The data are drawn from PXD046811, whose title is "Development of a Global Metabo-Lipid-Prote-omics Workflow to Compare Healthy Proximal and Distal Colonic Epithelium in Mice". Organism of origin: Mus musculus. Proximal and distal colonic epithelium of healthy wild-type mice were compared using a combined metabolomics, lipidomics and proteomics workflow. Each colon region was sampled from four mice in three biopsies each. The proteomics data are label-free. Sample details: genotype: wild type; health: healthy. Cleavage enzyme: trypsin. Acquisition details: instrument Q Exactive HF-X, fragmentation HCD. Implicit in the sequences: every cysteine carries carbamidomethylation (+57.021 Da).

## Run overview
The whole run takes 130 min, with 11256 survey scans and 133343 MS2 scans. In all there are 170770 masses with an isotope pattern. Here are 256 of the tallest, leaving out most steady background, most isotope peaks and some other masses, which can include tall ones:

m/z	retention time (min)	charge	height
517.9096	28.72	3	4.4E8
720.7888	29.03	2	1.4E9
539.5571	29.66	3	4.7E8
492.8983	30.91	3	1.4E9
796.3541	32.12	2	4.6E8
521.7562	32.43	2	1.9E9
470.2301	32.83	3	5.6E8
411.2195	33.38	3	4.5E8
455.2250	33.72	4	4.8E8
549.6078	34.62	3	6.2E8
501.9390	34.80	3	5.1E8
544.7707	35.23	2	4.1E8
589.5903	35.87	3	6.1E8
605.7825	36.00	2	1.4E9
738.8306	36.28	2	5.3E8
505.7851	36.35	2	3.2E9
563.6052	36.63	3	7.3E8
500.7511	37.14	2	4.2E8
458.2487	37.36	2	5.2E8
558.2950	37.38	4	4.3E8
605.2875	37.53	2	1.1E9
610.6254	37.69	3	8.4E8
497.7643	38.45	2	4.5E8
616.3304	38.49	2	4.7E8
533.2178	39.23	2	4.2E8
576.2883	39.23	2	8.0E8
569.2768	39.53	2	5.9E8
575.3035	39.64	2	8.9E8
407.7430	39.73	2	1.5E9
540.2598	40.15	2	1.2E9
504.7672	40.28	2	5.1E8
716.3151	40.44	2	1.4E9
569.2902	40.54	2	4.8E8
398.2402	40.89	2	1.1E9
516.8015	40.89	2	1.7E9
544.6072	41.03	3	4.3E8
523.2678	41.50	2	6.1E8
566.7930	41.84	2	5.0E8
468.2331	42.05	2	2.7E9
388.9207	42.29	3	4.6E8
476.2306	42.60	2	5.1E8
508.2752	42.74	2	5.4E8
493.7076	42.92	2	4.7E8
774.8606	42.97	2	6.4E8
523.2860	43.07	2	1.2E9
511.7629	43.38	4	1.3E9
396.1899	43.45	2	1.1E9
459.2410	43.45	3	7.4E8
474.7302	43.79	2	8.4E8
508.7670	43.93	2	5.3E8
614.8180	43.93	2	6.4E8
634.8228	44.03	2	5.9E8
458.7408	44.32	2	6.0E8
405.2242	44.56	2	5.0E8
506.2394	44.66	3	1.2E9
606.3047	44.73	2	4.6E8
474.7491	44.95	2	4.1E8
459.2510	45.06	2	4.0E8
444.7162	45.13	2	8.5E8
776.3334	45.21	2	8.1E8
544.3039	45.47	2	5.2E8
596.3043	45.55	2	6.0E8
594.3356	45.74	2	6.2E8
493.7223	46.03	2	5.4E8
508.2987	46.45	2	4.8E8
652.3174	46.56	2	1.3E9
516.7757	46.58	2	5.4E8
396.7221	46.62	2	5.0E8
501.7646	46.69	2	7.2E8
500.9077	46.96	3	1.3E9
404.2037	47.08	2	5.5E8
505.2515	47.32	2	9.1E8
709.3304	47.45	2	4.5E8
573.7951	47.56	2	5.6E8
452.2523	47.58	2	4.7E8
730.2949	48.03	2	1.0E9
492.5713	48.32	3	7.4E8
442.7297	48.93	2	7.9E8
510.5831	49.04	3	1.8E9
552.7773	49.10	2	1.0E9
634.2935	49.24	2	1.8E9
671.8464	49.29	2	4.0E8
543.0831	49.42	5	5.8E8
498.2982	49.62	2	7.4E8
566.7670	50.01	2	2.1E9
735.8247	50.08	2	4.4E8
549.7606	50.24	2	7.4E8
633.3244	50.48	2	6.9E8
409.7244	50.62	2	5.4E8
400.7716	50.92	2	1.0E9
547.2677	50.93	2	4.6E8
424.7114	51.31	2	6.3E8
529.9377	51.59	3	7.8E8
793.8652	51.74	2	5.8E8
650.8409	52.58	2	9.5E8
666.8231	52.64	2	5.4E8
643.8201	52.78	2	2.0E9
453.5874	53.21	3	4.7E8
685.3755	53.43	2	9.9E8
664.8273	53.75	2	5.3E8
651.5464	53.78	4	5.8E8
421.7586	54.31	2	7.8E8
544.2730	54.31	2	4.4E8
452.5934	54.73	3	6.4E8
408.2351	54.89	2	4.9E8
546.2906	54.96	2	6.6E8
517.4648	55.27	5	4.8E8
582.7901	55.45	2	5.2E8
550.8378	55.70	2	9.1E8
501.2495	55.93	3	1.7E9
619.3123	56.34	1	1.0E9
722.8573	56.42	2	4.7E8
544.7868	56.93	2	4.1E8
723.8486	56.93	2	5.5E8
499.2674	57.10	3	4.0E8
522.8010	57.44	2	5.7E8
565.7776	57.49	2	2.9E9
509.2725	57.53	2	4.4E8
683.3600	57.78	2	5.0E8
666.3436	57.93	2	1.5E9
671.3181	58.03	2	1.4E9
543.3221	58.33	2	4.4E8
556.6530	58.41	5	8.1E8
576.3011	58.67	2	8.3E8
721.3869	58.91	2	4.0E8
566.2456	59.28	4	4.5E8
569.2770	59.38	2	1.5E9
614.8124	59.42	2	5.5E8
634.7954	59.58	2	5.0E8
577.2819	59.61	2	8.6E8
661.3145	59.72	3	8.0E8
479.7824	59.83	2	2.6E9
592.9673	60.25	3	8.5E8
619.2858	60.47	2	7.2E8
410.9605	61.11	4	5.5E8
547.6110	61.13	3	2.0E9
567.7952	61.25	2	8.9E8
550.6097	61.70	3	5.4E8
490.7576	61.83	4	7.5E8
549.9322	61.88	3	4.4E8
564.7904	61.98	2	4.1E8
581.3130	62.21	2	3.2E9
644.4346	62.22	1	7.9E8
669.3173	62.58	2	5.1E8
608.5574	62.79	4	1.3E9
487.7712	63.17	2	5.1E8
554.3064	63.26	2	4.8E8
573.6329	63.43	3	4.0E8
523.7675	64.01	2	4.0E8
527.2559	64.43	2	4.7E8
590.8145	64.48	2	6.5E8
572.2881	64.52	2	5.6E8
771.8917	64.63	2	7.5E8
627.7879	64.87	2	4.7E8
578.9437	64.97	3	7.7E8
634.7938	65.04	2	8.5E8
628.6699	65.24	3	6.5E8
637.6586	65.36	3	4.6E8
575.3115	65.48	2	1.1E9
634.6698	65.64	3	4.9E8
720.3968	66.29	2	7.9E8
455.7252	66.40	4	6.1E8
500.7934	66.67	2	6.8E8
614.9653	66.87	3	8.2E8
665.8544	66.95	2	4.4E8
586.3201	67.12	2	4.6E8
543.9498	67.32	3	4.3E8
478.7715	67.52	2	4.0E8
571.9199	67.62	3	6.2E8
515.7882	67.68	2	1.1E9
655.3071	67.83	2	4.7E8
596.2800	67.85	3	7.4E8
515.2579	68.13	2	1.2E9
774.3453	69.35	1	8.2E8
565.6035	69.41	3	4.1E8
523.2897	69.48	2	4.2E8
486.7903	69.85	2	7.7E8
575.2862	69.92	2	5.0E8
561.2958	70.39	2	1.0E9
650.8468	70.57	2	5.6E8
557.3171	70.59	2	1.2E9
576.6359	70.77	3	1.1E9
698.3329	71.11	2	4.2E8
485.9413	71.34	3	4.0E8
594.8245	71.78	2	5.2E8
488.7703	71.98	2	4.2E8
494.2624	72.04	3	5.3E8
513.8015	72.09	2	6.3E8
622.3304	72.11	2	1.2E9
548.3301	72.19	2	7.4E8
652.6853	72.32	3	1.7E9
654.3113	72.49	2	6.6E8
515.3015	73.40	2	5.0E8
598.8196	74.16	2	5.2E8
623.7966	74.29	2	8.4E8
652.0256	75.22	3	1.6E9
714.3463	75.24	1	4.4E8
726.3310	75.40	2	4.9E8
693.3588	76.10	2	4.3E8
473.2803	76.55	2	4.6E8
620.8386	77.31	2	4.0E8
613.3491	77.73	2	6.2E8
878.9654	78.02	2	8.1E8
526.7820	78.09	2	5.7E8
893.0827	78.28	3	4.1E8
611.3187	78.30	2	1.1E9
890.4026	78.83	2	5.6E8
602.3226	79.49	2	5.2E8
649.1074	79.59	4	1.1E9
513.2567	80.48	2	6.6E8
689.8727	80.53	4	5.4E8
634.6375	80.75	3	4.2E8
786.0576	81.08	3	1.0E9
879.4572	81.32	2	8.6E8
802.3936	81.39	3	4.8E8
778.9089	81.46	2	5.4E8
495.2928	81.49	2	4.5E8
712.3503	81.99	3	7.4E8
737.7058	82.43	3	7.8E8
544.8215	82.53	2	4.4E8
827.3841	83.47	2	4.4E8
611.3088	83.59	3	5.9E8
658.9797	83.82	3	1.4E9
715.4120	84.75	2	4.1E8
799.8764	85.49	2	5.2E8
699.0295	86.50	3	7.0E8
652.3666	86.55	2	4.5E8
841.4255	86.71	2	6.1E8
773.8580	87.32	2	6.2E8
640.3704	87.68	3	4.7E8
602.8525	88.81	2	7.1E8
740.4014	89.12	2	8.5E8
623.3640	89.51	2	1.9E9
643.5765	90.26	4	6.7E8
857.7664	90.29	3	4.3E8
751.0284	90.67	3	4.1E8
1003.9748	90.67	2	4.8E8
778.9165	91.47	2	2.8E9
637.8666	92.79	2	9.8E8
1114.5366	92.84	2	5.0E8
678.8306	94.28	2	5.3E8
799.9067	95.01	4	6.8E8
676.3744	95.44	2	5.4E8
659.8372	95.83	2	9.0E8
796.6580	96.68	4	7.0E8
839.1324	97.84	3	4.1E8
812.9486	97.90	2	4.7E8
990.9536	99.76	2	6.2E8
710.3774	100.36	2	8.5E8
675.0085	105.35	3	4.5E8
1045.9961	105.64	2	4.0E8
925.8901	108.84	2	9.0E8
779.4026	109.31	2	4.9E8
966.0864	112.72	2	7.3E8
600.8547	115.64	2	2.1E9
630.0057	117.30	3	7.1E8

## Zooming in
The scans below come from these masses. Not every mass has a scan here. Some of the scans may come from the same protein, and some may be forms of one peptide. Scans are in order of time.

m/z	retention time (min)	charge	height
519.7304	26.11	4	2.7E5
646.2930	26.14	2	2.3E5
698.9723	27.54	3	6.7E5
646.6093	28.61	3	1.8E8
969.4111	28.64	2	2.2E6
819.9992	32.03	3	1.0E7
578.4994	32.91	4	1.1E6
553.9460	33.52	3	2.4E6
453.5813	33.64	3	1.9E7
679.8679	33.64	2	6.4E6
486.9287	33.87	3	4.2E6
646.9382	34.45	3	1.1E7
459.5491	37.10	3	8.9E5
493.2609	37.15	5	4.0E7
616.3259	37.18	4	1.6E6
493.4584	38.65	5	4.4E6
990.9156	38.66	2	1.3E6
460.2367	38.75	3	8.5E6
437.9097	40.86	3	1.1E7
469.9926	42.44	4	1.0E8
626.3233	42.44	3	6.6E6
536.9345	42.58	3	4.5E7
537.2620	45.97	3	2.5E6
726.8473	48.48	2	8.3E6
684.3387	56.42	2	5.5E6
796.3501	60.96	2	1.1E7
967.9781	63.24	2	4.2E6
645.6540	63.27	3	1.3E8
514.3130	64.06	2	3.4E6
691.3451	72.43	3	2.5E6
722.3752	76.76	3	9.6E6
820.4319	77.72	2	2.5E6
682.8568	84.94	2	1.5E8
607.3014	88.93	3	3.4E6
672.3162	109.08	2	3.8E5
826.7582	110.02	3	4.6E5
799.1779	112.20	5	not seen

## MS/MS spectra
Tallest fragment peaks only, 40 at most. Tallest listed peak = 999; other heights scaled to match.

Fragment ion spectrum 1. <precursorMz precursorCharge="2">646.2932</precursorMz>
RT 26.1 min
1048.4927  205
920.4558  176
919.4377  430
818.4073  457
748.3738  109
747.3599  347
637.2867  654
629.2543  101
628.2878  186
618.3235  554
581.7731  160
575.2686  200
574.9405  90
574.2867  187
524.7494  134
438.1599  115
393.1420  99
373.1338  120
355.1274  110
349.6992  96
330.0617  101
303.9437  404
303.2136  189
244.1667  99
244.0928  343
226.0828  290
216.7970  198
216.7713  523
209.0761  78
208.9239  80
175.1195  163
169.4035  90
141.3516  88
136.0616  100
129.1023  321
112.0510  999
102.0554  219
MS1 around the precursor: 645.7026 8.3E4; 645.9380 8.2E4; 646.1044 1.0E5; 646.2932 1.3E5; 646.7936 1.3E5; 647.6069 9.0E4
Peaks accounted for: {"175.1195": "y1 +R", "303.2136": "y2 +K", "618.3235": "y5 +GEE", "747.3599": "y6 +E", "818.4073": "y7 +A", "919.4377": "y8 +T", "1048.4927": "y9 +E", "524.7494": "y9++", "581.7731": "y10++ +N", "244.0928": "b2 +EN", "373.1338": "b3 +E", "226.0828": "b2-H2O", "355.1274": "b3-H2O", "102.0554": "a1", "637.2867": "parent-H2O++"}
Putative peptide: ENETAEGEEKR, probability 0.99
From: Caldesmon 1 (Cald1, E9QA15)

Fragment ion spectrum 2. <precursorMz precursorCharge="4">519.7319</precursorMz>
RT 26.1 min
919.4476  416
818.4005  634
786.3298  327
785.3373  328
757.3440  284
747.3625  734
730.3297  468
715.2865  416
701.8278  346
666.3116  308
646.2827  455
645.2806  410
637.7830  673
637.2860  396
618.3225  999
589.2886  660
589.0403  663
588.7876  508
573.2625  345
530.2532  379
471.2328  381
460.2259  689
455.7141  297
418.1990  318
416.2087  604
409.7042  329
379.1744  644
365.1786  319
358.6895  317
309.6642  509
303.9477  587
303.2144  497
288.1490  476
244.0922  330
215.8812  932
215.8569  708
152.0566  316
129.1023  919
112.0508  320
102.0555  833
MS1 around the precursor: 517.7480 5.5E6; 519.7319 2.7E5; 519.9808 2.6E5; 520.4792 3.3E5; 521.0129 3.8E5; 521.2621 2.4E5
Peaks accounted for: {"303.2144": "y2 +KR", "618.3225": "y5 +GEE", "309.6642": "y5++", "747.3625": "y6 +E", "818.4005": "y7 +A", "409.7042": "y7++", "919.4476": "y8 +T", "460.2259": "y8++", "637.2860": "y11++ +E[Dehydrated]NE", "288.1490": "b2 +RM", "416.2087": "b3 +Q", "530.2532": "b4 +N", "645.2806": "b5 +D", "730.3297": "y6-NH3", "365.1786": "y6-H2O++", "573.2625": "y10-NH3++", "715.2865": "b6-NH3", "785.3373": "b7-H2O", "244.0922": "internal NE", "102.0555": "Imm-E"}
Putative peptide: RMQNDSAE[Dehydrated]NETAEGEEKR, probability 0.30; alternatively RMQNDSAENE[Dehydrated]TAEGEEKR, probability 0.30; alternatively RMQNDS[Dehydrated]AENETAEGEEKR, probability 0.25
Too few site-determining ions to place the modification firmly.
From: Caldesmon 1 (Cald1, E9QA15)

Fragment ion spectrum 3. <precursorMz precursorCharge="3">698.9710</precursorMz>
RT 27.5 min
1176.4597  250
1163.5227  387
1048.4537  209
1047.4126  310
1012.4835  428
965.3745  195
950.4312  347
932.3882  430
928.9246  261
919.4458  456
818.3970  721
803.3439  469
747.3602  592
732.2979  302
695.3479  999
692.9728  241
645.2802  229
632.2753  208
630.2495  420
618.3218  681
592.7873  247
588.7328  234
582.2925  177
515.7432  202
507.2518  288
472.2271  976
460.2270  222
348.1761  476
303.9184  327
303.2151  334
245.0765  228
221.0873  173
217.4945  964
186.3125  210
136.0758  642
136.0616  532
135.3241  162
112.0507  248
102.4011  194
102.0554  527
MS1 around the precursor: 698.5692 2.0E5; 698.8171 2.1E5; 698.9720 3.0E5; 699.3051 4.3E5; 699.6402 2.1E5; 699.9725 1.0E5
Compared with scan 1, this peptide measures about 803.32 Da heavier. Recurring here: scan 1's y2, y5, y6, y7 and y8. Shifted by that mass: scan 1's b2 to 1047.4126 (b9 here), b3 to 1176.4597 (b10 here).
Peaks accounted for: {"303.2151": "y2 +KR", "618.3218": "y5 +GEE", "747.3602": "y6 +E", "818.3970": "y7 +A", "919.4458": "y8 +T", "460.2270": "y8++", "1163.5227": "y10 +N[Deamidated]E", "645.2802": "b5", "732.2979": "b6 +S", "803.3439": "b7 +A", "932.3882": "b8 +E", "1047.4126": "b9 +N[Deamidated]", "1176.4597": "b10 +E", "588.7328": "b10++", "515.7432": "y9-H2O++", "630.2495": "b11-H2O++", "692.9728": "parent-H2O+++", "245.0765": "internal EN[Deamidated]", "102.0554": "Imm-E"}
Putative peptide: RMQNDSAEN[Deamidated]ETAEGEEKR, probability 0.99
From: Caldesmon 1 (Cald1, E9QA15)

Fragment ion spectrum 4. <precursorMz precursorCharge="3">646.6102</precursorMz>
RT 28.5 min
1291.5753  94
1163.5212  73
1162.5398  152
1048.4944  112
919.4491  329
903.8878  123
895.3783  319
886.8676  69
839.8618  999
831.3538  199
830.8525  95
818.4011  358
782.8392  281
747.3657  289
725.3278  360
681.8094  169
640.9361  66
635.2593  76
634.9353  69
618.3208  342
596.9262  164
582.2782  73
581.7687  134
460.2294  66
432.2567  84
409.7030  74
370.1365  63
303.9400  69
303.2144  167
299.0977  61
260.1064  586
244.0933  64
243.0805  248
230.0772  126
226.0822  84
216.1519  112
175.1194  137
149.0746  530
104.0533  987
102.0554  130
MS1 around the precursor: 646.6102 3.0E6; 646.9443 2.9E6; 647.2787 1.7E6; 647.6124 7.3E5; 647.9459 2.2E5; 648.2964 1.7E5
Against scan 1, the neutral mass is about 646.24 Da heavier. Shared peaks include that scan's y1, y2, y5, y6, y7, y8, y9 and y10++.
Peaks accounted for: {"175.1194": "y1 +R", "303.2144": "y2 +K", "432.2567": "y3 +E", "618.3208": "y5 +GE", "747.3657": "y6 +E", "818.4011": "y7 +A", "409.7030": "y7++", "919.4491": "y8 +T", "460.2294": "y8++", "1048.4944": "y9 +E", "1162.5398": "y10 +N", "581.7687": "y10++", "1291.5753": "y11 +E", "681.8094": "y12++ +A", "725.3278": "y13++ +S", "782.8392": "y14++ +D", "839.8618": "y15++ +N", "903.8878": "y16++ +Q", "260.1064": "b2 +MQ", "830.8525": "y15-H2O++", "831.3538": "y15-NH3++", "895.3783": "y16-NH3++", "243.0805": "b2-NH3", "640.9361": "parent-NH3+++", "226.0822": "internal EN-H2O", "230.0772": "internal ND", "244.0933": "internal EN", "102.0554": "Imm-E", "104.0533": "Imm-M"}
Putative peptide: MQNDSAENETAEGEEKR, probability 0.99
From: Caldesmon 1 (Cald1, E9QA15)

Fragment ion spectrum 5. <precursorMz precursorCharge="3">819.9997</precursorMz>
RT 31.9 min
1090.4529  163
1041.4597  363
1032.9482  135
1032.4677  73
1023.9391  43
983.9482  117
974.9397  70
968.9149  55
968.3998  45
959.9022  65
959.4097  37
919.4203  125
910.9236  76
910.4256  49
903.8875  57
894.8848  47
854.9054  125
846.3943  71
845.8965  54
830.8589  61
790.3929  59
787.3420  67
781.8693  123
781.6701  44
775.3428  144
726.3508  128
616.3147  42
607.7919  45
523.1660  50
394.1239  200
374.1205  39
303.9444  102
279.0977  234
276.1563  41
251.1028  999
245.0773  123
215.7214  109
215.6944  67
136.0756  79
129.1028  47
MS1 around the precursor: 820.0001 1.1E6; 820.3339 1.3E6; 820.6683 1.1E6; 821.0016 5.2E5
Peaks accounted for: nothing assigned
Putative peptide: no reliable match

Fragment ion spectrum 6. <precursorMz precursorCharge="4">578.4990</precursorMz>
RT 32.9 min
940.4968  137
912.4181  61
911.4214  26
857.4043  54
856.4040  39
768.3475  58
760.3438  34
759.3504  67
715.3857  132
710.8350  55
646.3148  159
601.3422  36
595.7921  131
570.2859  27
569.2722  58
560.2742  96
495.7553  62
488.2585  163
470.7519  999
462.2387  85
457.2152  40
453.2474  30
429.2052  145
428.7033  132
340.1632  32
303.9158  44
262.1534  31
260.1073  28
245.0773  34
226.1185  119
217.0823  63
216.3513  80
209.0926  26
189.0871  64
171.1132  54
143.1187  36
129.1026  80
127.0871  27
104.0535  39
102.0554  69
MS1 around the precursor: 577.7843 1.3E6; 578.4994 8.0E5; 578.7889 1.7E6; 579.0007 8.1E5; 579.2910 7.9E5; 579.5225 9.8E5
Peaks accounted for: {"262.1534": "y2 +SR", "495.7553": "y8++", "560.2742": "y9++ +E", "595.7921": "y10++ +A", "646.3148": "y11++ +T", "710.8350": "y12++ +E", "768.3475": "y13++ +N[Deamidated]", "260.1073": "b2 +MQ", "759.3504": "y13-H2O++", "102.0554": "Imm-E", "104.0535": "Imm-M"}
Putative peptide: MQNDSAEN[Deamidated]ETAEGEEKRESR, probability 0.70; alternatively MQN[Deamidated]DSAENETAEGEEKRESR, probability 0.20
Too few site-determining ions to place the modification firmly.
From: Caldesmon 1 (Cald1, E9QA15)

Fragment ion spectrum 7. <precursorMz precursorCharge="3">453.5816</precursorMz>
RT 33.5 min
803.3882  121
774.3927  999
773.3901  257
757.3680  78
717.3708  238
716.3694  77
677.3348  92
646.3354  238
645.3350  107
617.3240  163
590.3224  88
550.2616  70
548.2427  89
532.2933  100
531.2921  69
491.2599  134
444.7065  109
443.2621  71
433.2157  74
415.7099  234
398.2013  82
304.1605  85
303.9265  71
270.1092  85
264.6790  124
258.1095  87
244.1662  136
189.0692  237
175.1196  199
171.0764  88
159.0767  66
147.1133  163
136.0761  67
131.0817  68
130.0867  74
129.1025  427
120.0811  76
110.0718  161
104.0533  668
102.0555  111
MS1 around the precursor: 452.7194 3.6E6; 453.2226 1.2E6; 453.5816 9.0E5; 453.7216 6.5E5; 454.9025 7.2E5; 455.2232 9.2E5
Peaks accounted for: {"147.1133": "y1 +K", "617.3240": "y5", "803.3882": "y7 +GE", "443.2621": "b5", "129.1025": "y1-H2O", "130.0867": "y1-NH3", "550.2616": "y11-H2O++", "102.0555": "Imm-E"}
Putative peptide: LKGGSLGENQVEK, probability 0.90
From: Caldesmon 1 (Cald1, E9QA15)

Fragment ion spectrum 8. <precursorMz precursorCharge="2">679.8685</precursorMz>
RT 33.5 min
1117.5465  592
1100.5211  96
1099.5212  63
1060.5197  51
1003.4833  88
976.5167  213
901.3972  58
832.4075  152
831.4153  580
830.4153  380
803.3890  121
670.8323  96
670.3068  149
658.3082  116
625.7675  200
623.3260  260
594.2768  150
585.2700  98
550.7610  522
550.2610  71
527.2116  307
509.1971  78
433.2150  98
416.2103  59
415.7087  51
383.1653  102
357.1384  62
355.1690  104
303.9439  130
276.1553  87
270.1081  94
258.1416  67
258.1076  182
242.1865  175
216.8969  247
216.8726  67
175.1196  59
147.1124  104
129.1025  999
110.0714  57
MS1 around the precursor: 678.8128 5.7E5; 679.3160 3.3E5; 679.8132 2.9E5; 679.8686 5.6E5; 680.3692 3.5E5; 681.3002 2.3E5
Peaks accounted for: {"147.1124": "y1 +K", "276.1553": "y2 +E", "803.3890": "y7", "1060.5197": "y10 +GSL", "1117.5465": "y11 +G", "623.3260": "y12++ +K", "242.1865": "b2 +LK", "129.1025": "y1-H2O", "258.1416": "y2-H2O", "1100.5211": "y11-NH3", "550.7610": "y11-NH3++"}
Putative peptide: LKGGSLGENQVEK, probability 0.99
From: Caldesmon 1 (Cald1, E9QA15)

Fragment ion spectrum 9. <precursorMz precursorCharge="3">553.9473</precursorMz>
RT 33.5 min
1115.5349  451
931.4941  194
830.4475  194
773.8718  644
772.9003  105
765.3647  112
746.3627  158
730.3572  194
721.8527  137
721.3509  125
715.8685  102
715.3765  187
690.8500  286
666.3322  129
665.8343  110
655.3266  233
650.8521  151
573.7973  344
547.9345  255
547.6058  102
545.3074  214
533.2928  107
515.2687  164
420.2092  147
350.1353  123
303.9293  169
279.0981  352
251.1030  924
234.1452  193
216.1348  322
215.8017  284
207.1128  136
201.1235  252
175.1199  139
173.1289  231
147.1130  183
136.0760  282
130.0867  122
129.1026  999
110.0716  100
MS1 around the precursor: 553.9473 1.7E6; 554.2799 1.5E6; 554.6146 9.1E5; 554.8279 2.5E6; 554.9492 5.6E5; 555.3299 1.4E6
Peaks accounted for: {"147.1130": "y1 +K", "234.1452": "y2 +S", "420.2092": "y4 +GE", "533.2928": "y5 +L", "1115.5349": "y10", "665.8343": "y12++ +SK", "730.3572": "y13++ +E", "773.8718": "y14++ +S", "201.1235": "b2 +LS", "129.1026": "y1-H2O", "130.0867": "y1-NH3", "216.1348": "y2-H2O", "721.3509": "y13-H2O++", "765.3647": "y14-NH3++", "173.1289": "a2", "666.3322": "y12++ 13C", "721.8527": "y13-H2O++ 13C"}
Putative peptide: LSESKPNENQLGESK, probability 0.99
From: Nipped-B-like protein (Nipbl, Q6KCD5)

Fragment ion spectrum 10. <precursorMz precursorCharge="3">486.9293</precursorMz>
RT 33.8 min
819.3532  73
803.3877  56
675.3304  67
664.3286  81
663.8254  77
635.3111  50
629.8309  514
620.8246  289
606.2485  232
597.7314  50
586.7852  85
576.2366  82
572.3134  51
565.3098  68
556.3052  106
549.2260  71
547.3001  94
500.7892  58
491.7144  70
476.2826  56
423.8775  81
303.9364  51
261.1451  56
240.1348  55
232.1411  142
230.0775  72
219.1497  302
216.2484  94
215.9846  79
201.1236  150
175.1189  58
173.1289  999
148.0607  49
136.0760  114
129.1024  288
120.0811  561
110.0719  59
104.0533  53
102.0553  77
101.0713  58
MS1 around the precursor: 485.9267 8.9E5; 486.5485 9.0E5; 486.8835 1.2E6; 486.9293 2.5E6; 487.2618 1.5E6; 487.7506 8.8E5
Peaks accounted for: {"148.0607": "y1 +E", "261.1451": "y2 +L", "500.7892": "y8++", "565.3098": "y9++ +E", "629.8309": "y10++ +E", "201.1236": "b2 +SI", "556.3052": "y9-H2O++", "620.8246": "y10-H2O++", "173.1289": "a2", "102.0553": "Imm-E"}
Putative peptide: SIEEEKEKPKLE, probability 0.90
From: Androgen-induced gene 1 protein (Aig1, Q9D8B1)

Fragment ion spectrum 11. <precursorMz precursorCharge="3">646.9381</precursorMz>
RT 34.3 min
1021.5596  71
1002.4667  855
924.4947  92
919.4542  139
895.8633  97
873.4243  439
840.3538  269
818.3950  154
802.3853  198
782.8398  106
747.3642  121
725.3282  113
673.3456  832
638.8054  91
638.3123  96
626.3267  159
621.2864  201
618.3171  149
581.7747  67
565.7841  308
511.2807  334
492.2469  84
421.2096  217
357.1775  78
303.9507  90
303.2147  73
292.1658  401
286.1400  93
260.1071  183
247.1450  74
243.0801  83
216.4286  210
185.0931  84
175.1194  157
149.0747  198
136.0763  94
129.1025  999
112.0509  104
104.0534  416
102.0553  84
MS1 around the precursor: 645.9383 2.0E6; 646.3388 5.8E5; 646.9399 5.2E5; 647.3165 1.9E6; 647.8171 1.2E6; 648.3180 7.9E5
Relative to scan 4, this peptide measures about 0.98 Da heavier. The peaks in common include scan 4's y2, y5, y6, y7, y8, y10++, y13++ and y14++. Moved by the same mass, divided by the ion's charge: scan 4's y15++ to 840.3538.
Peaks accounted for: {"175.1194": "y1 +R", "303.2147": "y2 +K", "618.3171": "y5 +GEE", "747.3642": "y6 +E", "818.3950": "y7 +A", "919.4542": "y8 +T", "581.7747": "y10++ +NE", "725.3282": "y13++ +SAE", "782.8398": "y14++ +D", "840.3538": "y15++ +N[Deamidated]", "260.1071": "b2 +MQ", "895.8633": "y16-NH3++", "243.0801": "b2-NH3", "102.0553": "Imm-E", "104.0534": "Imm-M"}
Putative peptide: MQN[Deamidated]DSAENETAEGEEKR, probability 0.98
From: Caldesmon 1 (Cald1, E9QA15)

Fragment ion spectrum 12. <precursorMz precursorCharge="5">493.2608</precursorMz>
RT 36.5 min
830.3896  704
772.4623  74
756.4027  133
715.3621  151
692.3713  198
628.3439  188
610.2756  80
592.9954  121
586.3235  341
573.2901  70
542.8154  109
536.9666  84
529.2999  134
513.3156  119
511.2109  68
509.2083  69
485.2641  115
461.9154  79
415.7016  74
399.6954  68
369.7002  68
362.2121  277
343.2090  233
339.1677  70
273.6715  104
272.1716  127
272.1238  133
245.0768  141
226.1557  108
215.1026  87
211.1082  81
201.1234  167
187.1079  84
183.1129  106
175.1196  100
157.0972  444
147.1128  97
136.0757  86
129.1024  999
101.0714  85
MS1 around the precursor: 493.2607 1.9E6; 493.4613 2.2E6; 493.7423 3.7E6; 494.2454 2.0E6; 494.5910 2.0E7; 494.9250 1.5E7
Peaks accounted for: {"175.1196": "y1 +R", "273.6715": "y5++", "542.8154": "y10++", "362.2121": "y10+++", "692.3713": "y13++ +PSD", "461.9154": "y13+++", "536.9666": "y15+++ +PK", "592.9954": "y17+++ +PA", "343.2090": "y3-NH3", "157.0972": "a2", "272.1238": "a3"}
Putative peptide: SPDGNKSPAPKPSDLRPGDVSGKR, probability 0.90
From: Caldesmon 1 (Cald1, E9QA15)

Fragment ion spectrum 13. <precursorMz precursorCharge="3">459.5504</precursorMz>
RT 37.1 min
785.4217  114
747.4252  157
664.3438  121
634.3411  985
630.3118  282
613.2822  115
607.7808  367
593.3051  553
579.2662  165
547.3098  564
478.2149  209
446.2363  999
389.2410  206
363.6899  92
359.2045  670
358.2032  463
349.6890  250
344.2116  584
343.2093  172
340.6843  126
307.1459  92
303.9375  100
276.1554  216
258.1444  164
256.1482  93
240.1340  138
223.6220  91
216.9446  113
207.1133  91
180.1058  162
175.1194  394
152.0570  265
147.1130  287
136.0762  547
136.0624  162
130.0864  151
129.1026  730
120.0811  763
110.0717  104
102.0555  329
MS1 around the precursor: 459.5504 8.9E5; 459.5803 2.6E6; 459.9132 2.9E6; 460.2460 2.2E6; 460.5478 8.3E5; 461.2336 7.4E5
Peaks accounted for: {"147.1130": "y1 +K", "478.2149": "y4 +SED", "129.1026": "y1-H2O", "130.0864": "y1-NH3", "630.3118": "y6-H2O", "240.1340": "b2-NH3", "120.0811": "b2-H2O++", "102.0555": "Imm-E"}
Putative peptide: QKMPEDGLSEDK, probability 0.55; alternatively QKMPEDGLSDEK, probability 0.05
The order of two neighbouring residues is in doubt.
From: Caldesmon 1 (Cald1, E9QA15), if the peptide is right
Probably mixed in: KKDEELSSALEK [z=3] - y2 276.1554, y3 389.2410, y5 547.3098, y6 634.3411, y7 747.4252

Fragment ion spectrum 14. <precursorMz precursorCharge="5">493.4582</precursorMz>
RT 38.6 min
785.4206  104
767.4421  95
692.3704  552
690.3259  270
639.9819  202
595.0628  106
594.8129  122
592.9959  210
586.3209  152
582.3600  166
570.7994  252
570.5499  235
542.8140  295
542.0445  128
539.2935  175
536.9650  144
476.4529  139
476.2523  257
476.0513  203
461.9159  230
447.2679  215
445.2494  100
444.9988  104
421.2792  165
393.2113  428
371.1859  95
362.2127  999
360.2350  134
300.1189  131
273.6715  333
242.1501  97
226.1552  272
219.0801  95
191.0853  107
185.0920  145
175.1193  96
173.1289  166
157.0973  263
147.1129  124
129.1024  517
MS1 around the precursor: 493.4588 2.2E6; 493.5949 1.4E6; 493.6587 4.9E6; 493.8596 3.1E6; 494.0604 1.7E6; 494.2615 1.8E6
Compared with scan 12, the neutral mass is about 0.99 Da heavier. Shared peaks include that scan's y1, y5++, y10++, y10+++, y13++, y13+++, y15+++ and y17+++.
Peaks accounted for: {"175.1193": "y1 +R", "360.2350": "y3 +GK", "447.2679": "y4 +S", "273.6715": "y5++ +V", "542.8140": "y10++", "362.2127": "y10+++", "692.3704": "y13++ +PSD", "461.9159": "y13+++", "536.9650": "y15+++ +PK", "592.9959": "y17+++ +PA", "476.0513": "y23^5", "185.0920": "b2 +SP", "300.1189": "b3 +D", "690.3259": "b14++", "639.9819": "b19+++", "157.0973": "a2", "226.1552": "internal PK", "476.2523": "y23^5 13C", "476.4529": "y23^5 13C2"}
Putative peptide: SPDGN[Deamidated]KSPAPKPSDLRPGDVSGKR, probability 0.75
From: Caldesmon 1 (Cald1, E9QA15), if the peptide is right

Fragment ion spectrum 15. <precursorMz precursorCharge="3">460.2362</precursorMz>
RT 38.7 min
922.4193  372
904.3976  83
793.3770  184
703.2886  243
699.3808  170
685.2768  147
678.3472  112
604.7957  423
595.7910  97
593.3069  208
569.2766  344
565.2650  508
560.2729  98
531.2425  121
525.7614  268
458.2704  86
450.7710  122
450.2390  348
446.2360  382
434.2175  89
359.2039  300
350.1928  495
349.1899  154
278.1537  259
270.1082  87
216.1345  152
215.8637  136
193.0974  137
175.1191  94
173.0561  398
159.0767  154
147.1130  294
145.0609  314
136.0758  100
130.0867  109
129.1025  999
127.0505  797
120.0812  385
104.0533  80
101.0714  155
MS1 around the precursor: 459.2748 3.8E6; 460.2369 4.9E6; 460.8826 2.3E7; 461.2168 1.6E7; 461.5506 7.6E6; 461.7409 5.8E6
Peaks accounted for: {"175.1191": "y1 +R", "359.2039": "y3 +PS", "446.2360": "y4 +S", "593.3069": "y5 +F", "101.0714": "Imm-Q", "120.0812": "Imm-F"}
Putative peptide: LKQTEN[Deamidated]AFSPSR, probability 0.65
From: a variant or close relative of Caldesmon 1 (Cald1, E9QA15), if the peptide is right

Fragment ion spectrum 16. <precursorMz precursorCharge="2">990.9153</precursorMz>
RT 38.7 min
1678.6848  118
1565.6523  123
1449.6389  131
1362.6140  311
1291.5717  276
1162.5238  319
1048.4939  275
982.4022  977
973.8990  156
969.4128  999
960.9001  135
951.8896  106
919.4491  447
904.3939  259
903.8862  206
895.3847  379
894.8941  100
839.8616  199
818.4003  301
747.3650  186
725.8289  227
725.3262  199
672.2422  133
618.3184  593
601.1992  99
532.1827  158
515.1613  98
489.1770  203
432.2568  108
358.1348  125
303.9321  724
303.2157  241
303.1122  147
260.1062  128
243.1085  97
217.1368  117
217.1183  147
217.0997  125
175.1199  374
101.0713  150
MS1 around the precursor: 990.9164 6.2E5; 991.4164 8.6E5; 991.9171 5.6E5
Against scan 4, this peptide measures about 43.01 Da heavier. Shared peaks include that scan's y7, y8, y9, y10, y11, y13++, y15++ and y16++. Moved by the same mass: scan 4's b2 to 303.1122.
Peaks accounted for: {"175.1199": "y1 +R", "303.2157": "y2 +K", "432.2568": "y3 +E", "618.3184": "y5 +GE", "747.3650": "y6 +E", "818.4003": "y7 +A", "919.4491": "y8 +T", "1048.4939": "y9 +E", "1162.5238": "y10 +N", "1291.5717": "y11 +E", "1362.6140": "y12 +A", "1449.6389": "y13 +S", "725.3262": "y13++", "839.8616": "y15++ +ND", "903.8862": "y16++ +Q", "303.1122": "b2 +[Carbamyl]-MQ", "532.1827": "b4 +ND", "894.8941": "y16-H2O++", "895.3847": "y16-NH3++", "515.1613": "b4-NH3", "601.1992": "b5-H2O", "672.2422": "b6-H2O", "982.4022": "parent-NH3++", "243.1085": "internal QN", "358.1348": "internal QND", "101.0713": "Imm-Q", "725.8289": "y13++ 13C", "904.3939": "y16++ 13C"}
Putative peptide: [Carbamyl]-MQNDSAENETAEGEEKR, probability 0.85
From: Caldesmon 1 (Cald1, E9QA15)

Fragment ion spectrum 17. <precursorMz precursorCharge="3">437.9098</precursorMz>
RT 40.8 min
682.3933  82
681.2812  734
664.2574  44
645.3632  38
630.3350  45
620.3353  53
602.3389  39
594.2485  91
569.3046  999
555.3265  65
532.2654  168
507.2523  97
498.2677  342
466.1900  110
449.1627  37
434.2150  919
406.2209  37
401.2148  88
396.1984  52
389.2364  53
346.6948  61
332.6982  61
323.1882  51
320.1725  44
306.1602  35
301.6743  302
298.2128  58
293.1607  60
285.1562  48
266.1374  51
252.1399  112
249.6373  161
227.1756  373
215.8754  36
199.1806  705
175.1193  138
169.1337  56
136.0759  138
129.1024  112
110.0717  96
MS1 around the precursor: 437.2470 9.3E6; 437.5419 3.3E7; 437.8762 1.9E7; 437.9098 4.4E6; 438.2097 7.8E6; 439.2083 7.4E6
Peaks accounted for: {"175.1193": "y1 +R", "507.2523": "y5", "620.3353": "y6 +L", "555.3265": "b5", "346.6948": "b6++ +H", "569.3046": "b11++", "110.0717": "Imm-H"}
Putative peptide: GRLEVHLSSGTR, probability 0.90
From: Laminin subunit alpha-2 (Lama2, Q60675)
Probably mixed in: YRNPVSQCMR [z=3] - y2 306.1602, b2 320.1725, b3 434.2150, y3 466.1900, y4 594.2485, b5 630.3350, y5 681.2812

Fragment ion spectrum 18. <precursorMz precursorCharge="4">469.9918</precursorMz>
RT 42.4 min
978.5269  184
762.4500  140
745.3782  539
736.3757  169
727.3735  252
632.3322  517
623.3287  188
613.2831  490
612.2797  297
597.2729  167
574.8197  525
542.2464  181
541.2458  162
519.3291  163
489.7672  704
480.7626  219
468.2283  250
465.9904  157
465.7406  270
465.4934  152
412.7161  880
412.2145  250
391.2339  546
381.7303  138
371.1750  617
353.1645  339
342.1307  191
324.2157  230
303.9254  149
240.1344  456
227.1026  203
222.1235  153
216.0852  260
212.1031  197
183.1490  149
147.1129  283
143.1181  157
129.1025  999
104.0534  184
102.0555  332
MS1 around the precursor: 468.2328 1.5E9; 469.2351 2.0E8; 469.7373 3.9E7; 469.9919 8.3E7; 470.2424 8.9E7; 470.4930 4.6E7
Peaks accounted for: {"147.1129": "y1 +K", "391.2339": "y3 +PF", "519.3291": "y4 +K", "324.2157": "y5++ +K", "762.4500": "y6 +D", "381.7303": "y6++", "978.5269": "y8 +SE", "489.7672": "y8++", "574.8197": "y10++ +GL", "632.3322": "y11++ +D", "745.3782": "y13++ +PE", "129.1025": "y1-H2O", "480.7626": "y8-H2O++", "623.3287": "y11-H2O++", "736.3757": "y13-H2O++", "240.1344": "b2-NH3", "371.1750": "b3-NH3", "468.2283": "b4-NH3", "597.2729": "b5-NH3", "465.4934": "parent-H2O++++", "465.7406": "parent-NH3++++", "227.1026": "internal PE", "342.1307": "internal PED", "102.0555": "Imm-E", "104.0534": "Imm-M", "465.9904": "parent-NH3++++ 13C"}
Putative peptide: QKMPEDGLSEDKKPFK, probability 0.99
From: Caldesmon 1 (Cald1, E9QA15)

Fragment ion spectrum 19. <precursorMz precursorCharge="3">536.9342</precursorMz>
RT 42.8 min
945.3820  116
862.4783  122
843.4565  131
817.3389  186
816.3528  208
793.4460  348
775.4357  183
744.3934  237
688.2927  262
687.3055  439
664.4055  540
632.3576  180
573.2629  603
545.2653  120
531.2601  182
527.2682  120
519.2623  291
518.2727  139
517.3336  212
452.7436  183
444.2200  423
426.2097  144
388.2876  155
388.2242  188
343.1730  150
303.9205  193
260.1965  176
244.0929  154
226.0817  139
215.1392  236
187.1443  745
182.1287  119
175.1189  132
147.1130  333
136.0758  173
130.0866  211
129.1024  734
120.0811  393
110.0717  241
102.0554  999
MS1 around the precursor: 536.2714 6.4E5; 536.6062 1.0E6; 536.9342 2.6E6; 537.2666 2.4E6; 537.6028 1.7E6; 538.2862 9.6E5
Peaks accounted for: {"147.1130": "y1 +K", "260.1965": "y2 +L", "388.2876": "y3 +K", "517.3336": "y4 +E", "664.4055": "y5 +F", "793.4460": "y6 +E", "343.1730": "b3 +RGE", "444.2200": "b4 +T", "573.2629": "b5 +E", "687.3055": "b6 +N", "816.3528": "b7 +E", "945.3820": "b8 +E", "129.1024": "y1-H2O", "130.0866": "y1-NH3", "775.4357": "y6-H2O", "388.2242": "y6-H2O++", "452.7436": "y7-H2O++", "426.2097": "b4-H2O", "545.2653": "a5", "531.2601": "parent-NH3+++", "226.0817": "internal EN-H2O", "244.0929": "internal EN", "102.0554": "Imm-E", "120.0811": "Imm-F"}
Putative peptide: RGETENEEFEKLK, probability 0.99
From: Caldesmon 1 (Cald1, E9QA15)

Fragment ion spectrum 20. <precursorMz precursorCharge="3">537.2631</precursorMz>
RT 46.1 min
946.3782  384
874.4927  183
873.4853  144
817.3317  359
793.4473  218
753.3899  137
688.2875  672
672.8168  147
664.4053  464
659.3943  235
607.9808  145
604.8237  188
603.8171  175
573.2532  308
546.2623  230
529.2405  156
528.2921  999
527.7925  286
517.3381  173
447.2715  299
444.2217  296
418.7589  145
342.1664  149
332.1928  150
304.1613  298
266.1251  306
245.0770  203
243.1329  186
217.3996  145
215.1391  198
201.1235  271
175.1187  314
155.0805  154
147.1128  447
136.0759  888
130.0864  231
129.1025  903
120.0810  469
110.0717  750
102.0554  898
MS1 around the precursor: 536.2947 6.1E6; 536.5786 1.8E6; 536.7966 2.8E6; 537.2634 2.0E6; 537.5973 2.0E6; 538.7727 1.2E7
Compared with scan 19, this peptide measures about 0.99 Da heavier. Recurring here: scan 19's b4, y1, y4, y5 and y6. Moved by the same mass: scan 19's b6 to 688.2875, b7 to 817.3317, b8 to 946.3782.
Peaks accounted for: {"147.1128": "y1 +K", "517.3381": "y4 +EKL", "664.4053": "y5 +F", "793.4473": "y6 +E", "444.2217": "b4", "688.2875": "b6 +EN[Deamidated]", "817.3317": "b7 +E", "946.3782": "b8 +E", "129.1025": "y1-H2O", "130.0864": "y1-NH3", "102.0554": "Imm-E", "120.0810": "Imm-F"}
Putative peptide: RGETEN[Deamidated]EEFEKLK, probability 0.98
From: Caldesmon 1 (Cald1, E9QA15)

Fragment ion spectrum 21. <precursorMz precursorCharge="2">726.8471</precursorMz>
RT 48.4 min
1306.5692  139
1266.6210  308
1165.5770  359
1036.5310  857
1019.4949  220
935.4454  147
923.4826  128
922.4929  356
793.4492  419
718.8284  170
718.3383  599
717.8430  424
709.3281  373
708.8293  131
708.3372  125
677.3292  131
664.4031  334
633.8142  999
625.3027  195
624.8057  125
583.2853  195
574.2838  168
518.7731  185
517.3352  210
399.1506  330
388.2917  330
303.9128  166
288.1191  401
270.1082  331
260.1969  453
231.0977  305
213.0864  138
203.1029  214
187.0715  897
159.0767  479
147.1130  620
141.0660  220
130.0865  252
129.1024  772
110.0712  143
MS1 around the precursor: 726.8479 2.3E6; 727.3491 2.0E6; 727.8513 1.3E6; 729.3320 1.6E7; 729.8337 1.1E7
Against scan 19, this peptide measures about 156.10 Da lighter. The peaks in common include that scan's y1, y2, y3, y4, y5 and y6. Moved by the same mass: that scan's b3 to 187.0715 (b2 here), b4 to 288.1191 (b3 here).
Peaks accounted for: {"147.1130": "y1 +K", "260.1969": "y2 +L", "388.2917": "y3 +K", "517.3352": "y4 +E", "664.4031": "y5 +F", "793.4492": "y6 +E", "922.4929": "y7 +E", "1036.5310": "y8 +N", "518.7731": "y8++", "1165.5770": "y9 +E", "583.2853": "y9++", "1266.6210": "y10 +T", "633.8142": "y10++", "187.0715": "b2 +GE", "288.1191": "b3 +T", "1306.5692": "b11", "129.1024": "y1-H2O", "130.0865": "y1-NH3", "574.2838": "y9-H2O++", "624.8057": "y10-H2O++", "625.3027": "y10-NH3++", "270.1082": "b3-H2O", "399.1506": "b4-H2O", "159.0767": "a2", "717.8430": "parent-H2O++", "718.3383": "parent-NH3++", "203.1029": "internal ET-CO", "213.0864": "internal ET-H2O", "231.0977": "internal ET"}
Putative peptide: GETENEEFEKLK, probability 0.99
From: Caldesmon 1 (Cald1, E9QA15)

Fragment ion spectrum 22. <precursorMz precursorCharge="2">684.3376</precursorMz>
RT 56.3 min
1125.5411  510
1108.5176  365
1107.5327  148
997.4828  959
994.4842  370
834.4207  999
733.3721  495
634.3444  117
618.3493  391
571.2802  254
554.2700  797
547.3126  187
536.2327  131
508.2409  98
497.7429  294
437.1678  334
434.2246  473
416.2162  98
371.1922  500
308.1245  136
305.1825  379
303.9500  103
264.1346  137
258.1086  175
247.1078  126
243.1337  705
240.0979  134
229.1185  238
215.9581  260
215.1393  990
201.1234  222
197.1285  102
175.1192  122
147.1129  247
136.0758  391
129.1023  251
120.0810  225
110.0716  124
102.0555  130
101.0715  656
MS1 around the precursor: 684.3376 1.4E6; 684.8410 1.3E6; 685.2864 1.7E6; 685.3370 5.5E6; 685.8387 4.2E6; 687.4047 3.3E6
Peaks accounted for: {"147.1129": "y1 +K", "305.1825": "y3 +GT", "434.2246": "y4 +E", "547.3126": "y5 +I", "618.3493": "y6 +A", "733.3721": "y7 +N[Deamidated]", "834.4207": "y8 +T", "997.4828": "y9 +Y", "1125.5411": "y10 +Q", "243.1337": "b2 +LE", "371.1922": "b3 +Q", "129.1023": "y1-H2O", "416.2162": "y4-H2O", "1107.5327": "y10-H2O", "1108.5176": "y10-NH3", "554.2700": "y10-H2O++", "215.1393": "a2", "240.0979": "internal EQ-H2O", "258.1086": "internal EQ", "101.0715": "Imm-Q", "102.0555": "Imm-E", "136.0758": "Imm-Y"}
Putative peptide: LEQYTN[Deamidated]AIEGTK, probability 0.99
From: Caldesmon 1 (Cald1, E9QA15)

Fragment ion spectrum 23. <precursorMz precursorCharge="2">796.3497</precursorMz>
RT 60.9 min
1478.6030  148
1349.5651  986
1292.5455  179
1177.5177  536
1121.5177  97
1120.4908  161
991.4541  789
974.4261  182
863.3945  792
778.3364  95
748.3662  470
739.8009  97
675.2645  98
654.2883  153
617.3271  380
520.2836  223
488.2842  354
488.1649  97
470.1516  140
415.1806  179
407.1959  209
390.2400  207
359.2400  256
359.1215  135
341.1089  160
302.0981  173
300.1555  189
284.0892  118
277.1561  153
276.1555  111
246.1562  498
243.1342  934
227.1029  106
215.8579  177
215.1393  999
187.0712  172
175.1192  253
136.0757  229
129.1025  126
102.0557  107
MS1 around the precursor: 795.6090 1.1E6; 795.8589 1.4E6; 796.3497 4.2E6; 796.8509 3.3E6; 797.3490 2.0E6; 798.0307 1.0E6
Peaks accounted for: {"175.1192": "y1 +R", "246.1562": "y2 +A", "359.2400": "y3 +I", "488.2842": "y4 +E", "617.3271": "y5 +E", "748.3662": "y6 +M", "863.3945": "y7 +D", "991.4541": "y8 +Q", "1120.4908": "y9 +E", "1177.5177": "y10 +G", "1292.5455": "y11 +D", "1349.5651": "y12 +G", "1478.6030": "y13 +E", "739.8009": "y13++", "243.1342": "b2 +IE", "300.1555": "b3 +G", "415.1806": "b4 +D", "974.4261": "y8-NH3", "215.1393": "a2", "187.0712": "internal EG", "284.0892": "internal EGD-H2O", "302.0981": "internal EGD", "359.1215": "internal EGDG", "102.0557": "Imm-E"}
Putative peptide: IEGDGEQDMEEIAR, probability 0.99
From: Caldesmon 1 (Cald1, E9QA15)

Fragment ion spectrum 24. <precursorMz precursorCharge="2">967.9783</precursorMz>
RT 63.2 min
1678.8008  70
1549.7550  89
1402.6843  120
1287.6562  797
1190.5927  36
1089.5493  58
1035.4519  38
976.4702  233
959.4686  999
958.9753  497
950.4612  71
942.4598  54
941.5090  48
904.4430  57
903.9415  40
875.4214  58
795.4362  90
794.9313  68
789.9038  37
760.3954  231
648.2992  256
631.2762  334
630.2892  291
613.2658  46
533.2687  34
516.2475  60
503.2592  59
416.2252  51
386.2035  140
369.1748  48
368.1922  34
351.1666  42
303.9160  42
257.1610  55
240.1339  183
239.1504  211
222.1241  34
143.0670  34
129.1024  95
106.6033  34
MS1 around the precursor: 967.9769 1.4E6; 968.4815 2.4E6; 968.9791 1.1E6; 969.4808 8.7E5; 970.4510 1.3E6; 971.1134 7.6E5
Peaks accounted for: {"416.2252": "y4", "503.2592": "y5 +S", "760.3954": "y8 +GSL", "875.4214": "y9 +D", "976.4702": "y10 +T", "1089.5493": "y11 +I", "1190.5927": "y12 +T", "1287.6562": "y13 +P", "1402.6843": "y14 +D", "1549.7550": "y15 +F", "1678.8008": "y16 +E", "903.9415": "y17++ +K", "257.1610": "b2 +QK", "386.2035": "b3 +E", "533.2687": "b4 +F", "648.2992": "b5 +D", "239.1504": "b2-H2O", "240.1339": "b2-NH3", "368.1922": "b3-H2O", "369.1748": "b3-NH3", "516.2475": "b4-NH3", "630.2892": "b5-H2O", "631.2762": "b5-NH3", "942.4598": "b8-NH3", "958.9753": "parent-H2O++", "904.4430": "y17++ 13C", "959.4686": "parent-H2O++ 13C"}
Putative peptide: QKEFDPTITDGSLSGPSR, probability 0.99
From: Caldesmon 1 (Cald1, E9QA15)

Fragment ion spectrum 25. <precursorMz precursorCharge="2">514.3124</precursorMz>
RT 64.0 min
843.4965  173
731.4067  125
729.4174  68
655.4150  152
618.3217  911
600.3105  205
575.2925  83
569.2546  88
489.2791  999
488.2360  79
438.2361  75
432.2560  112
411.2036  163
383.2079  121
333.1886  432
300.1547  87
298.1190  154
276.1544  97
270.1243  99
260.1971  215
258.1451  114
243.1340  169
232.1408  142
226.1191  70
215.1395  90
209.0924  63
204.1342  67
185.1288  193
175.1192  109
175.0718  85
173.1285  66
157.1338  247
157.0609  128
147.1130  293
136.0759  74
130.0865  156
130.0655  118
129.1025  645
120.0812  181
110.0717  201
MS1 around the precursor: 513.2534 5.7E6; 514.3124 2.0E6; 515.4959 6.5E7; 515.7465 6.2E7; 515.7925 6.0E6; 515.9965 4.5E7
Peaks accounted for: {"147.1130": "y1 +K", "260.1971": "y2 +L", "655.4150": "y6", "843.4965": "y8 +TS", "185.1288": "b2 +LA", "129.1025": "y1-H2O", "130.0865": "y1-NH3", "157.1338": "a2"}
Putative peptide: LATSPQGLLK, probability 0.90
From: Laminin subunit alpha-2 (Lama2, Q60675)

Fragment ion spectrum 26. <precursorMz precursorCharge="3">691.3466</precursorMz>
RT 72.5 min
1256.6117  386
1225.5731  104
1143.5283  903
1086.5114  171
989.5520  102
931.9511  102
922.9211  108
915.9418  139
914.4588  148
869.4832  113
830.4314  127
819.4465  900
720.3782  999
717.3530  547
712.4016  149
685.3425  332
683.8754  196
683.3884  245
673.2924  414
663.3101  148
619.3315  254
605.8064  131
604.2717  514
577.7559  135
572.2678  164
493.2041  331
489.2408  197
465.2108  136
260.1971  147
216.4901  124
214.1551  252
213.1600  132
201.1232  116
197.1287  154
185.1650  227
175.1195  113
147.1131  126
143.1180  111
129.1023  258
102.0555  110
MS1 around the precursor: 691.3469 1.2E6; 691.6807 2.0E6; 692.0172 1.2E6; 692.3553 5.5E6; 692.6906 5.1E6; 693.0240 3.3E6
Peaks accounted for: {"175.1195": "y1 +R", "489.2408": "y4 +EAN", "604.2717": "y5 +D", "717.3530": "y6 +L", "830.4314": "y7 +I", "915.9418": "y16++", "1225.5731": "b11-NH3", "214.1551": "a2", "685.3425": "parent-H2O+++", "102.0555": "Imm-E"}
Putative peptide: QIENTLKEGNDILDEANR, probability 0.90
From: Laminin subunit alpha-2 (Lama2, Q60675)

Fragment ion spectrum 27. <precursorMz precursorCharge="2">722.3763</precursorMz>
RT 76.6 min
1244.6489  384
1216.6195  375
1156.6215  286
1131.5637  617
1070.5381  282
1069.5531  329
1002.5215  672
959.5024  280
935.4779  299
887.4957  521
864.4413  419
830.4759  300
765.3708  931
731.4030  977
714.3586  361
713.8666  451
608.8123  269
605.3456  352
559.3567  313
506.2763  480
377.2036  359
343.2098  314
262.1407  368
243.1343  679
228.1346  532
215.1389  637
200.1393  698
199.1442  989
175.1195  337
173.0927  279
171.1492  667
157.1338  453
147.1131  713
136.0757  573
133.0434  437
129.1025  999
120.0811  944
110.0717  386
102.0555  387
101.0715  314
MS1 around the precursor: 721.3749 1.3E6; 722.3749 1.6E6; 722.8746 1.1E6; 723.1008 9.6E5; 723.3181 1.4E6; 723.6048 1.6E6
Peaks accounted for: {"147.1131": "y1 +K", "262.1407": "y2 +D", "830.4759": "y7", "1216.6195": "y10 +EQE", "608.8123": "y10++", "228.1346": "b2 +NL", "129.1025": "y1-H2O", "200.1393": "a2", "713.8666": "parent-NH3++", "101.0715": "Imm-Q", "102.0555": "Imm-E"}
Putative peptide: NLEQEADRLIDK, probability 0.90
From: Laminin subunit alpha-2 (Lama2, Q60675)
Probably mixed in: VVIEDGVGDAVLTR [z=2] - y1 175.1195, b2 199.1442, y5 559.3567, y7 731.4030, y9 887.4957, y10 1002.5215, y11 1131.5637, y12 1244.6489

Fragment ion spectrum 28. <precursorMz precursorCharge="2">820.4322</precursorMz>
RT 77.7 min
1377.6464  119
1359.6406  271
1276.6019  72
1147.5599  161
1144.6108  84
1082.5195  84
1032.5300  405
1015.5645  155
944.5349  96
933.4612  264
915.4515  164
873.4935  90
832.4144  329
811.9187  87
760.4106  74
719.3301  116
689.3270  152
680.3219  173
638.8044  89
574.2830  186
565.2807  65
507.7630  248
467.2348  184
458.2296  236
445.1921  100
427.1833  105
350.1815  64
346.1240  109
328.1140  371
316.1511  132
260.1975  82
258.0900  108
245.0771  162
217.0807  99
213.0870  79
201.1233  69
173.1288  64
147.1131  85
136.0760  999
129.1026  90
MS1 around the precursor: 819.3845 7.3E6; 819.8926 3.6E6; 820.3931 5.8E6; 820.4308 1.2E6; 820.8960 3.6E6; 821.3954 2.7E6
Peaks accounted for: {"147.1131": "y1 +K", "260.1975": "y2 +L", "760.4106": "y6", "873.4935": "y7 +L", "944.5349": "y8 +A", "1015.5645": "y9 +A", "1144.6108": "y10 +E", "129.1026": "y1-H2O", "350.1815": "b3-H2O", "811.9187": "parent-NH3++"}
Putative peptide: [Gln->pyro-Glu]-QKQQEAALELEELK, probability 0.90
From: Caldesmon 1 (Cald1, E9QA15)

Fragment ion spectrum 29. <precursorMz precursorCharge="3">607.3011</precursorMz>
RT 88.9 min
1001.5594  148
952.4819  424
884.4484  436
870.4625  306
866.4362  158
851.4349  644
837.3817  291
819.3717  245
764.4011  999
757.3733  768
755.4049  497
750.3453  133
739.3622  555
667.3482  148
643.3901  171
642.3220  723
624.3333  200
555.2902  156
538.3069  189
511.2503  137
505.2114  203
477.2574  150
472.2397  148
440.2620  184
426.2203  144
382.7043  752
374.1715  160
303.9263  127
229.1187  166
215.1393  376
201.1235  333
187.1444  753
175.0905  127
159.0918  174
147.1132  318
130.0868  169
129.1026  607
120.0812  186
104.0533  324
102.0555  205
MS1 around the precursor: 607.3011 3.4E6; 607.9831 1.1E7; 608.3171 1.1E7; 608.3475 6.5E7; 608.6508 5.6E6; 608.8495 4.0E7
Peaks accounted for: {"147.1132": "y1 +K", "440.2620": "y4 +GHV", "555.2902": "y5 +D", "642.3220": "y6 +S", "755.4049": "y7 +L", "884.4484": "y8 +E", "229.1187": "b2 +DL", "472.2397": "b4 +KD", "750.3453": "b6 +FM", "837.3817": "b7 +S", "129.1026": "y1-H2O", "130.0868": "y1-NH3", "866.4362": "y8-H2O", "819.3717": "b7-H2O", "201.1235": "a2", "102.0555": "Imm-E", "104.0533": "Imm-M", "120.0812": "Imm-F"}
Putative peptide: DLKDFMSVELSDGHVK, probability 0.99
From: Laminin subunit alpha-2 (Lama2, Q60675)

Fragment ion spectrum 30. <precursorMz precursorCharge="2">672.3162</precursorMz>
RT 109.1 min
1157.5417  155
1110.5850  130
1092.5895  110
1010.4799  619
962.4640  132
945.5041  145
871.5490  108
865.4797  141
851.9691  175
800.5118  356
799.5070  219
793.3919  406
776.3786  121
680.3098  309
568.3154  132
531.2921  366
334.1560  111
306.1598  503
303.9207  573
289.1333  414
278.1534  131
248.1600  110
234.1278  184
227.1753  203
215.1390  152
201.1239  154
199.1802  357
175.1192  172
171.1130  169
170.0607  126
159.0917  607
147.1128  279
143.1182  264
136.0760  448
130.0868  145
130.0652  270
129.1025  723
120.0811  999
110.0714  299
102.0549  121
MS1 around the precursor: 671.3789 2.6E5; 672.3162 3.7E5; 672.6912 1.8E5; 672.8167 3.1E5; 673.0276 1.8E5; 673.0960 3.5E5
Peaks accounted for: {"147.1128": "y1 +K", "248.1600": "y2 +T", "531.2921": "y4 +PW", "776.3786": "y6 +MN", "1010.4799": "y8 +SF", "1157.5417": "y9 +F", "334.1560": "b2 +WF", "129.1025": "y1-H2O", "130.0868": "y1-NH3", "306.1598": "a2", "120.0811": "Imm-F", "159.0917": "Imm-W"}
Putative peptide: WFSFMNPWTK, probability 0.99
From: Basic helix-loop-helix ARNT-like protein 1 (Bmal1, Q9WTL8)

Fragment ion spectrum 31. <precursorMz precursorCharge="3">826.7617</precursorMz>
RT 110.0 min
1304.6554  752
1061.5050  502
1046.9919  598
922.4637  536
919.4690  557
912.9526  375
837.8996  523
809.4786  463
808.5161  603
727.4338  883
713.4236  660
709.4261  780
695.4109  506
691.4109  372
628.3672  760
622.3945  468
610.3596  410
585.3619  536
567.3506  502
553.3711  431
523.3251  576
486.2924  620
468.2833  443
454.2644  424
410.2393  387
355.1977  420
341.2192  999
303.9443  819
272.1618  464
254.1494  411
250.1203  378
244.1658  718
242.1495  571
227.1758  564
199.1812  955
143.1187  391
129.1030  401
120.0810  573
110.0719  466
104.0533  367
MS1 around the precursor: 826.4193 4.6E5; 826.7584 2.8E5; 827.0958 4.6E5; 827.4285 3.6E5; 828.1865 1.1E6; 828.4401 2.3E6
Peaks accounted for: {"244.1658": "y2 +PK", "919.4690": "y7", "1304.6554": "y11", "227.1758": "b2 +IL", "341.2192": "b3 +N", "129.1030": "y1-H2O", "199.1812": "a2", "110.0719": "Imm-H", "120.0810": "Imm-F"}
Putative peptide: ILNYSQNDLIGQSLFDYLHPK, probability 0.90
From: Basic helix-loop-helix ARNT-like protein 1 (Bmal1, Q9WTL8)

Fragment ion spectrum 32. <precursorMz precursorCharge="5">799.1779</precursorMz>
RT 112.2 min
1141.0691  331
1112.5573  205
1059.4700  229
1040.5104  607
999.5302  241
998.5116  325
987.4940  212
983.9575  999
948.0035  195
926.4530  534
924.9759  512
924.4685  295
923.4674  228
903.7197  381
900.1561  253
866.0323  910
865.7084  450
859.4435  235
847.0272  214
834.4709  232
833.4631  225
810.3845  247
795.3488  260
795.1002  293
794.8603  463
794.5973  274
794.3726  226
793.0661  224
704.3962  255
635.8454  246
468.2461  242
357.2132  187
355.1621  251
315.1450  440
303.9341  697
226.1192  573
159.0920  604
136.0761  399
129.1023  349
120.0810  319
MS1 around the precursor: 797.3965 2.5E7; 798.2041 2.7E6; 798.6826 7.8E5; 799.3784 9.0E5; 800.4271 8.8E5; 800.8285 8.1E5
Peaks accounted for: {"794.3726": "y13++", "865.7084": "y21+++", "357.2132": "b4", "704.3962": "b7 +LAY", "226.1192": "b3-H2O", "120.0810": "Imm-F", "136.0761": "Imm-Y"}
Putative peptide: ATAILAYLPQELLGTSCYEYFHQDDIGHLAECHR, probability 0.60
From: Basic helix-loop-helix ARNT-like protein 1 (Bmal1, Q9WTL8), if the peptide is right

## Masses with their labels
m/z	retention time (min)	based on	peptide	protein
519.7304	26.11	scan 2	RMQNDSAE[Dehydrated]NETAEGEEKR (site uncertain)	Cald1
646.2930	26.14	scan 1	ENETAEGEEKR	Cald1
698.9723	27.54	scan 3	RMQNDSAEN[Deamidated]ETAEGEEKR	Cald1
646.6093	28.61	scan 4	MQNDSAENETAEGEEKR	Cald1
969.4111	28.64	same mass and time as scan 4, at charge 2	MQNDSAENETAEGEEKR	Cald1
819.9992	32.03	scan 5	unlabelled	-
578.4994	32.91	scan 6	MQNDSAEN[Deamidated]ETAEGEEKRESR (site uncertain)	Cald1
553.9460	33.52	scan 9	LSESKPNENQLGESK	Nipbl
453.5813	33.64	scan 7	LKGGSLGENQVEK	Cald1
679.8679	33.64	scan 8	LKGGSLGENQVEK	Cald1
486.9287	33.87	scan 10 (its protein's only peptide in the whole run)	SIEEEKEKPKLE	Aig1 (rests on one peptide)
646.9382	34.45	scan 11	MQN[Deamidated]DSAENETAEGEEKR	Cald1
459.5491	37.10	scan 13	QKMPEDGLSEDK (uncertain)	Cald1, if the peptide is right
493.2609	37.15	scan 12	SPDGNKSPAPKPSDLRPGDVSGKR	Cald1
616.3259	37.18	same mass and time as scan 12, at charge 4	SPDGNKSPAPKPSDLRPGDVSGKR	Cald1
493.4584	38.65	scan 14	SPDGN[Deamidated]KSPAPKPSDLRPGDVSGKR (uncertain)	Cald1, if the peptide is right
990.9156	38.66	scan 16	[Carbamyl]-MQNDSAENETAEGEEKR	Cald1
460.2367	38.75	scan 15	LKQTEN[Deamidated]AFSPSR (uncertain)	a variant or close relative of Cald1, if the peptide is right
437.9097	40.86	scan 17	GRLEVHLSSGTR	Lama2
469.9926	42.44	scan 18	QKMPEDGLSEDKKPFK	Cald1
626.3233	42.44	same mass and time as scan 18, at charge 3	QKMPEDGLSEDKKPFK	Cald1
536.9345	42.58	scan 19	RGETENEEFEKLK	Cald1
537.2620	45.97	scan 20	RGETEN[Deamidated]EEFEKLK	Cald1
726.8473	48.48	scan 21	GETENEEFEKLK	Cald1
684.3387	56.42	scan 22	LEQYTN[Deamidated]AIEGTK	Cald1
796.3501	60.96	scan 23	IEGDGEQDMEEIAR	Cald1
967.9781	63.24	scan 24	QKEFDPTITDGSLSGPSR	Cald1
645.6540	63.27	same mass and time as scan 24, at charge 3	QKEFDPTITDGSLSGPSR	Cald1
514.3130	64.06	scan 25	LATSPQGLLK	Lama2
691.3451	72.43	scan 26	QIENTLKEGNDILDEANR	Lama2
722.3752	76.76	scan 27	NLEQEADRLIDK	Lama2
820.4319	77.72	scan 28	[Gln->pyro-Glu]-QKQQEAALELEELK	Cald1
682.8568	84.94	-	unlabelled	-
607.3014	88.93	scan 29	DLKDFMSVELSDGHVK	Lama2
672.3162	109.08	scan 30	WFSFMNPWTK	Bmal1
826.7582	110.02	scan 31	ILNYSQNDLIGQSLFDYLHPK	Bmal1
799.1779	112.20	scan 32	ATAILAYLPQELLGTSCYEYFHQDDIGHLAECHR (uncertain)	Bmal1, if the peptide is right

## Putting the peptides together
- Scans 1, 2, 3, 4, 6, 7, 8, 11, 12, 16, 18, 19, 20, 21, 22, 23, 24 and 28: 13 peptides of Caldesmon 1 (Cald1, E9QA15). These scans cover residues 118-156, 196-208, 238-251, 519-545, 596-611, 654-665 and 728-751 of its 768 residues. Scans 13, 14 and 15 may belong here too.
- Scans 17, 25, 26, 27 and 29: 5 peptides of Laminin subunit alpha-2 (Lama2, Q60675). These scans cover residues 1823-1840, 1951-1960, 2097-2108, 2380-2395 and 2589-2600 of its 3118 residues.
- Scans 30 and 31: 2 peptides of Basic helix-loop-helix ARNT-like protein 1 (Bmal1, Q9WTL8). These scans cover residues 186-206 and 426-435 of its 632 residues. Scan 32 may belong here too.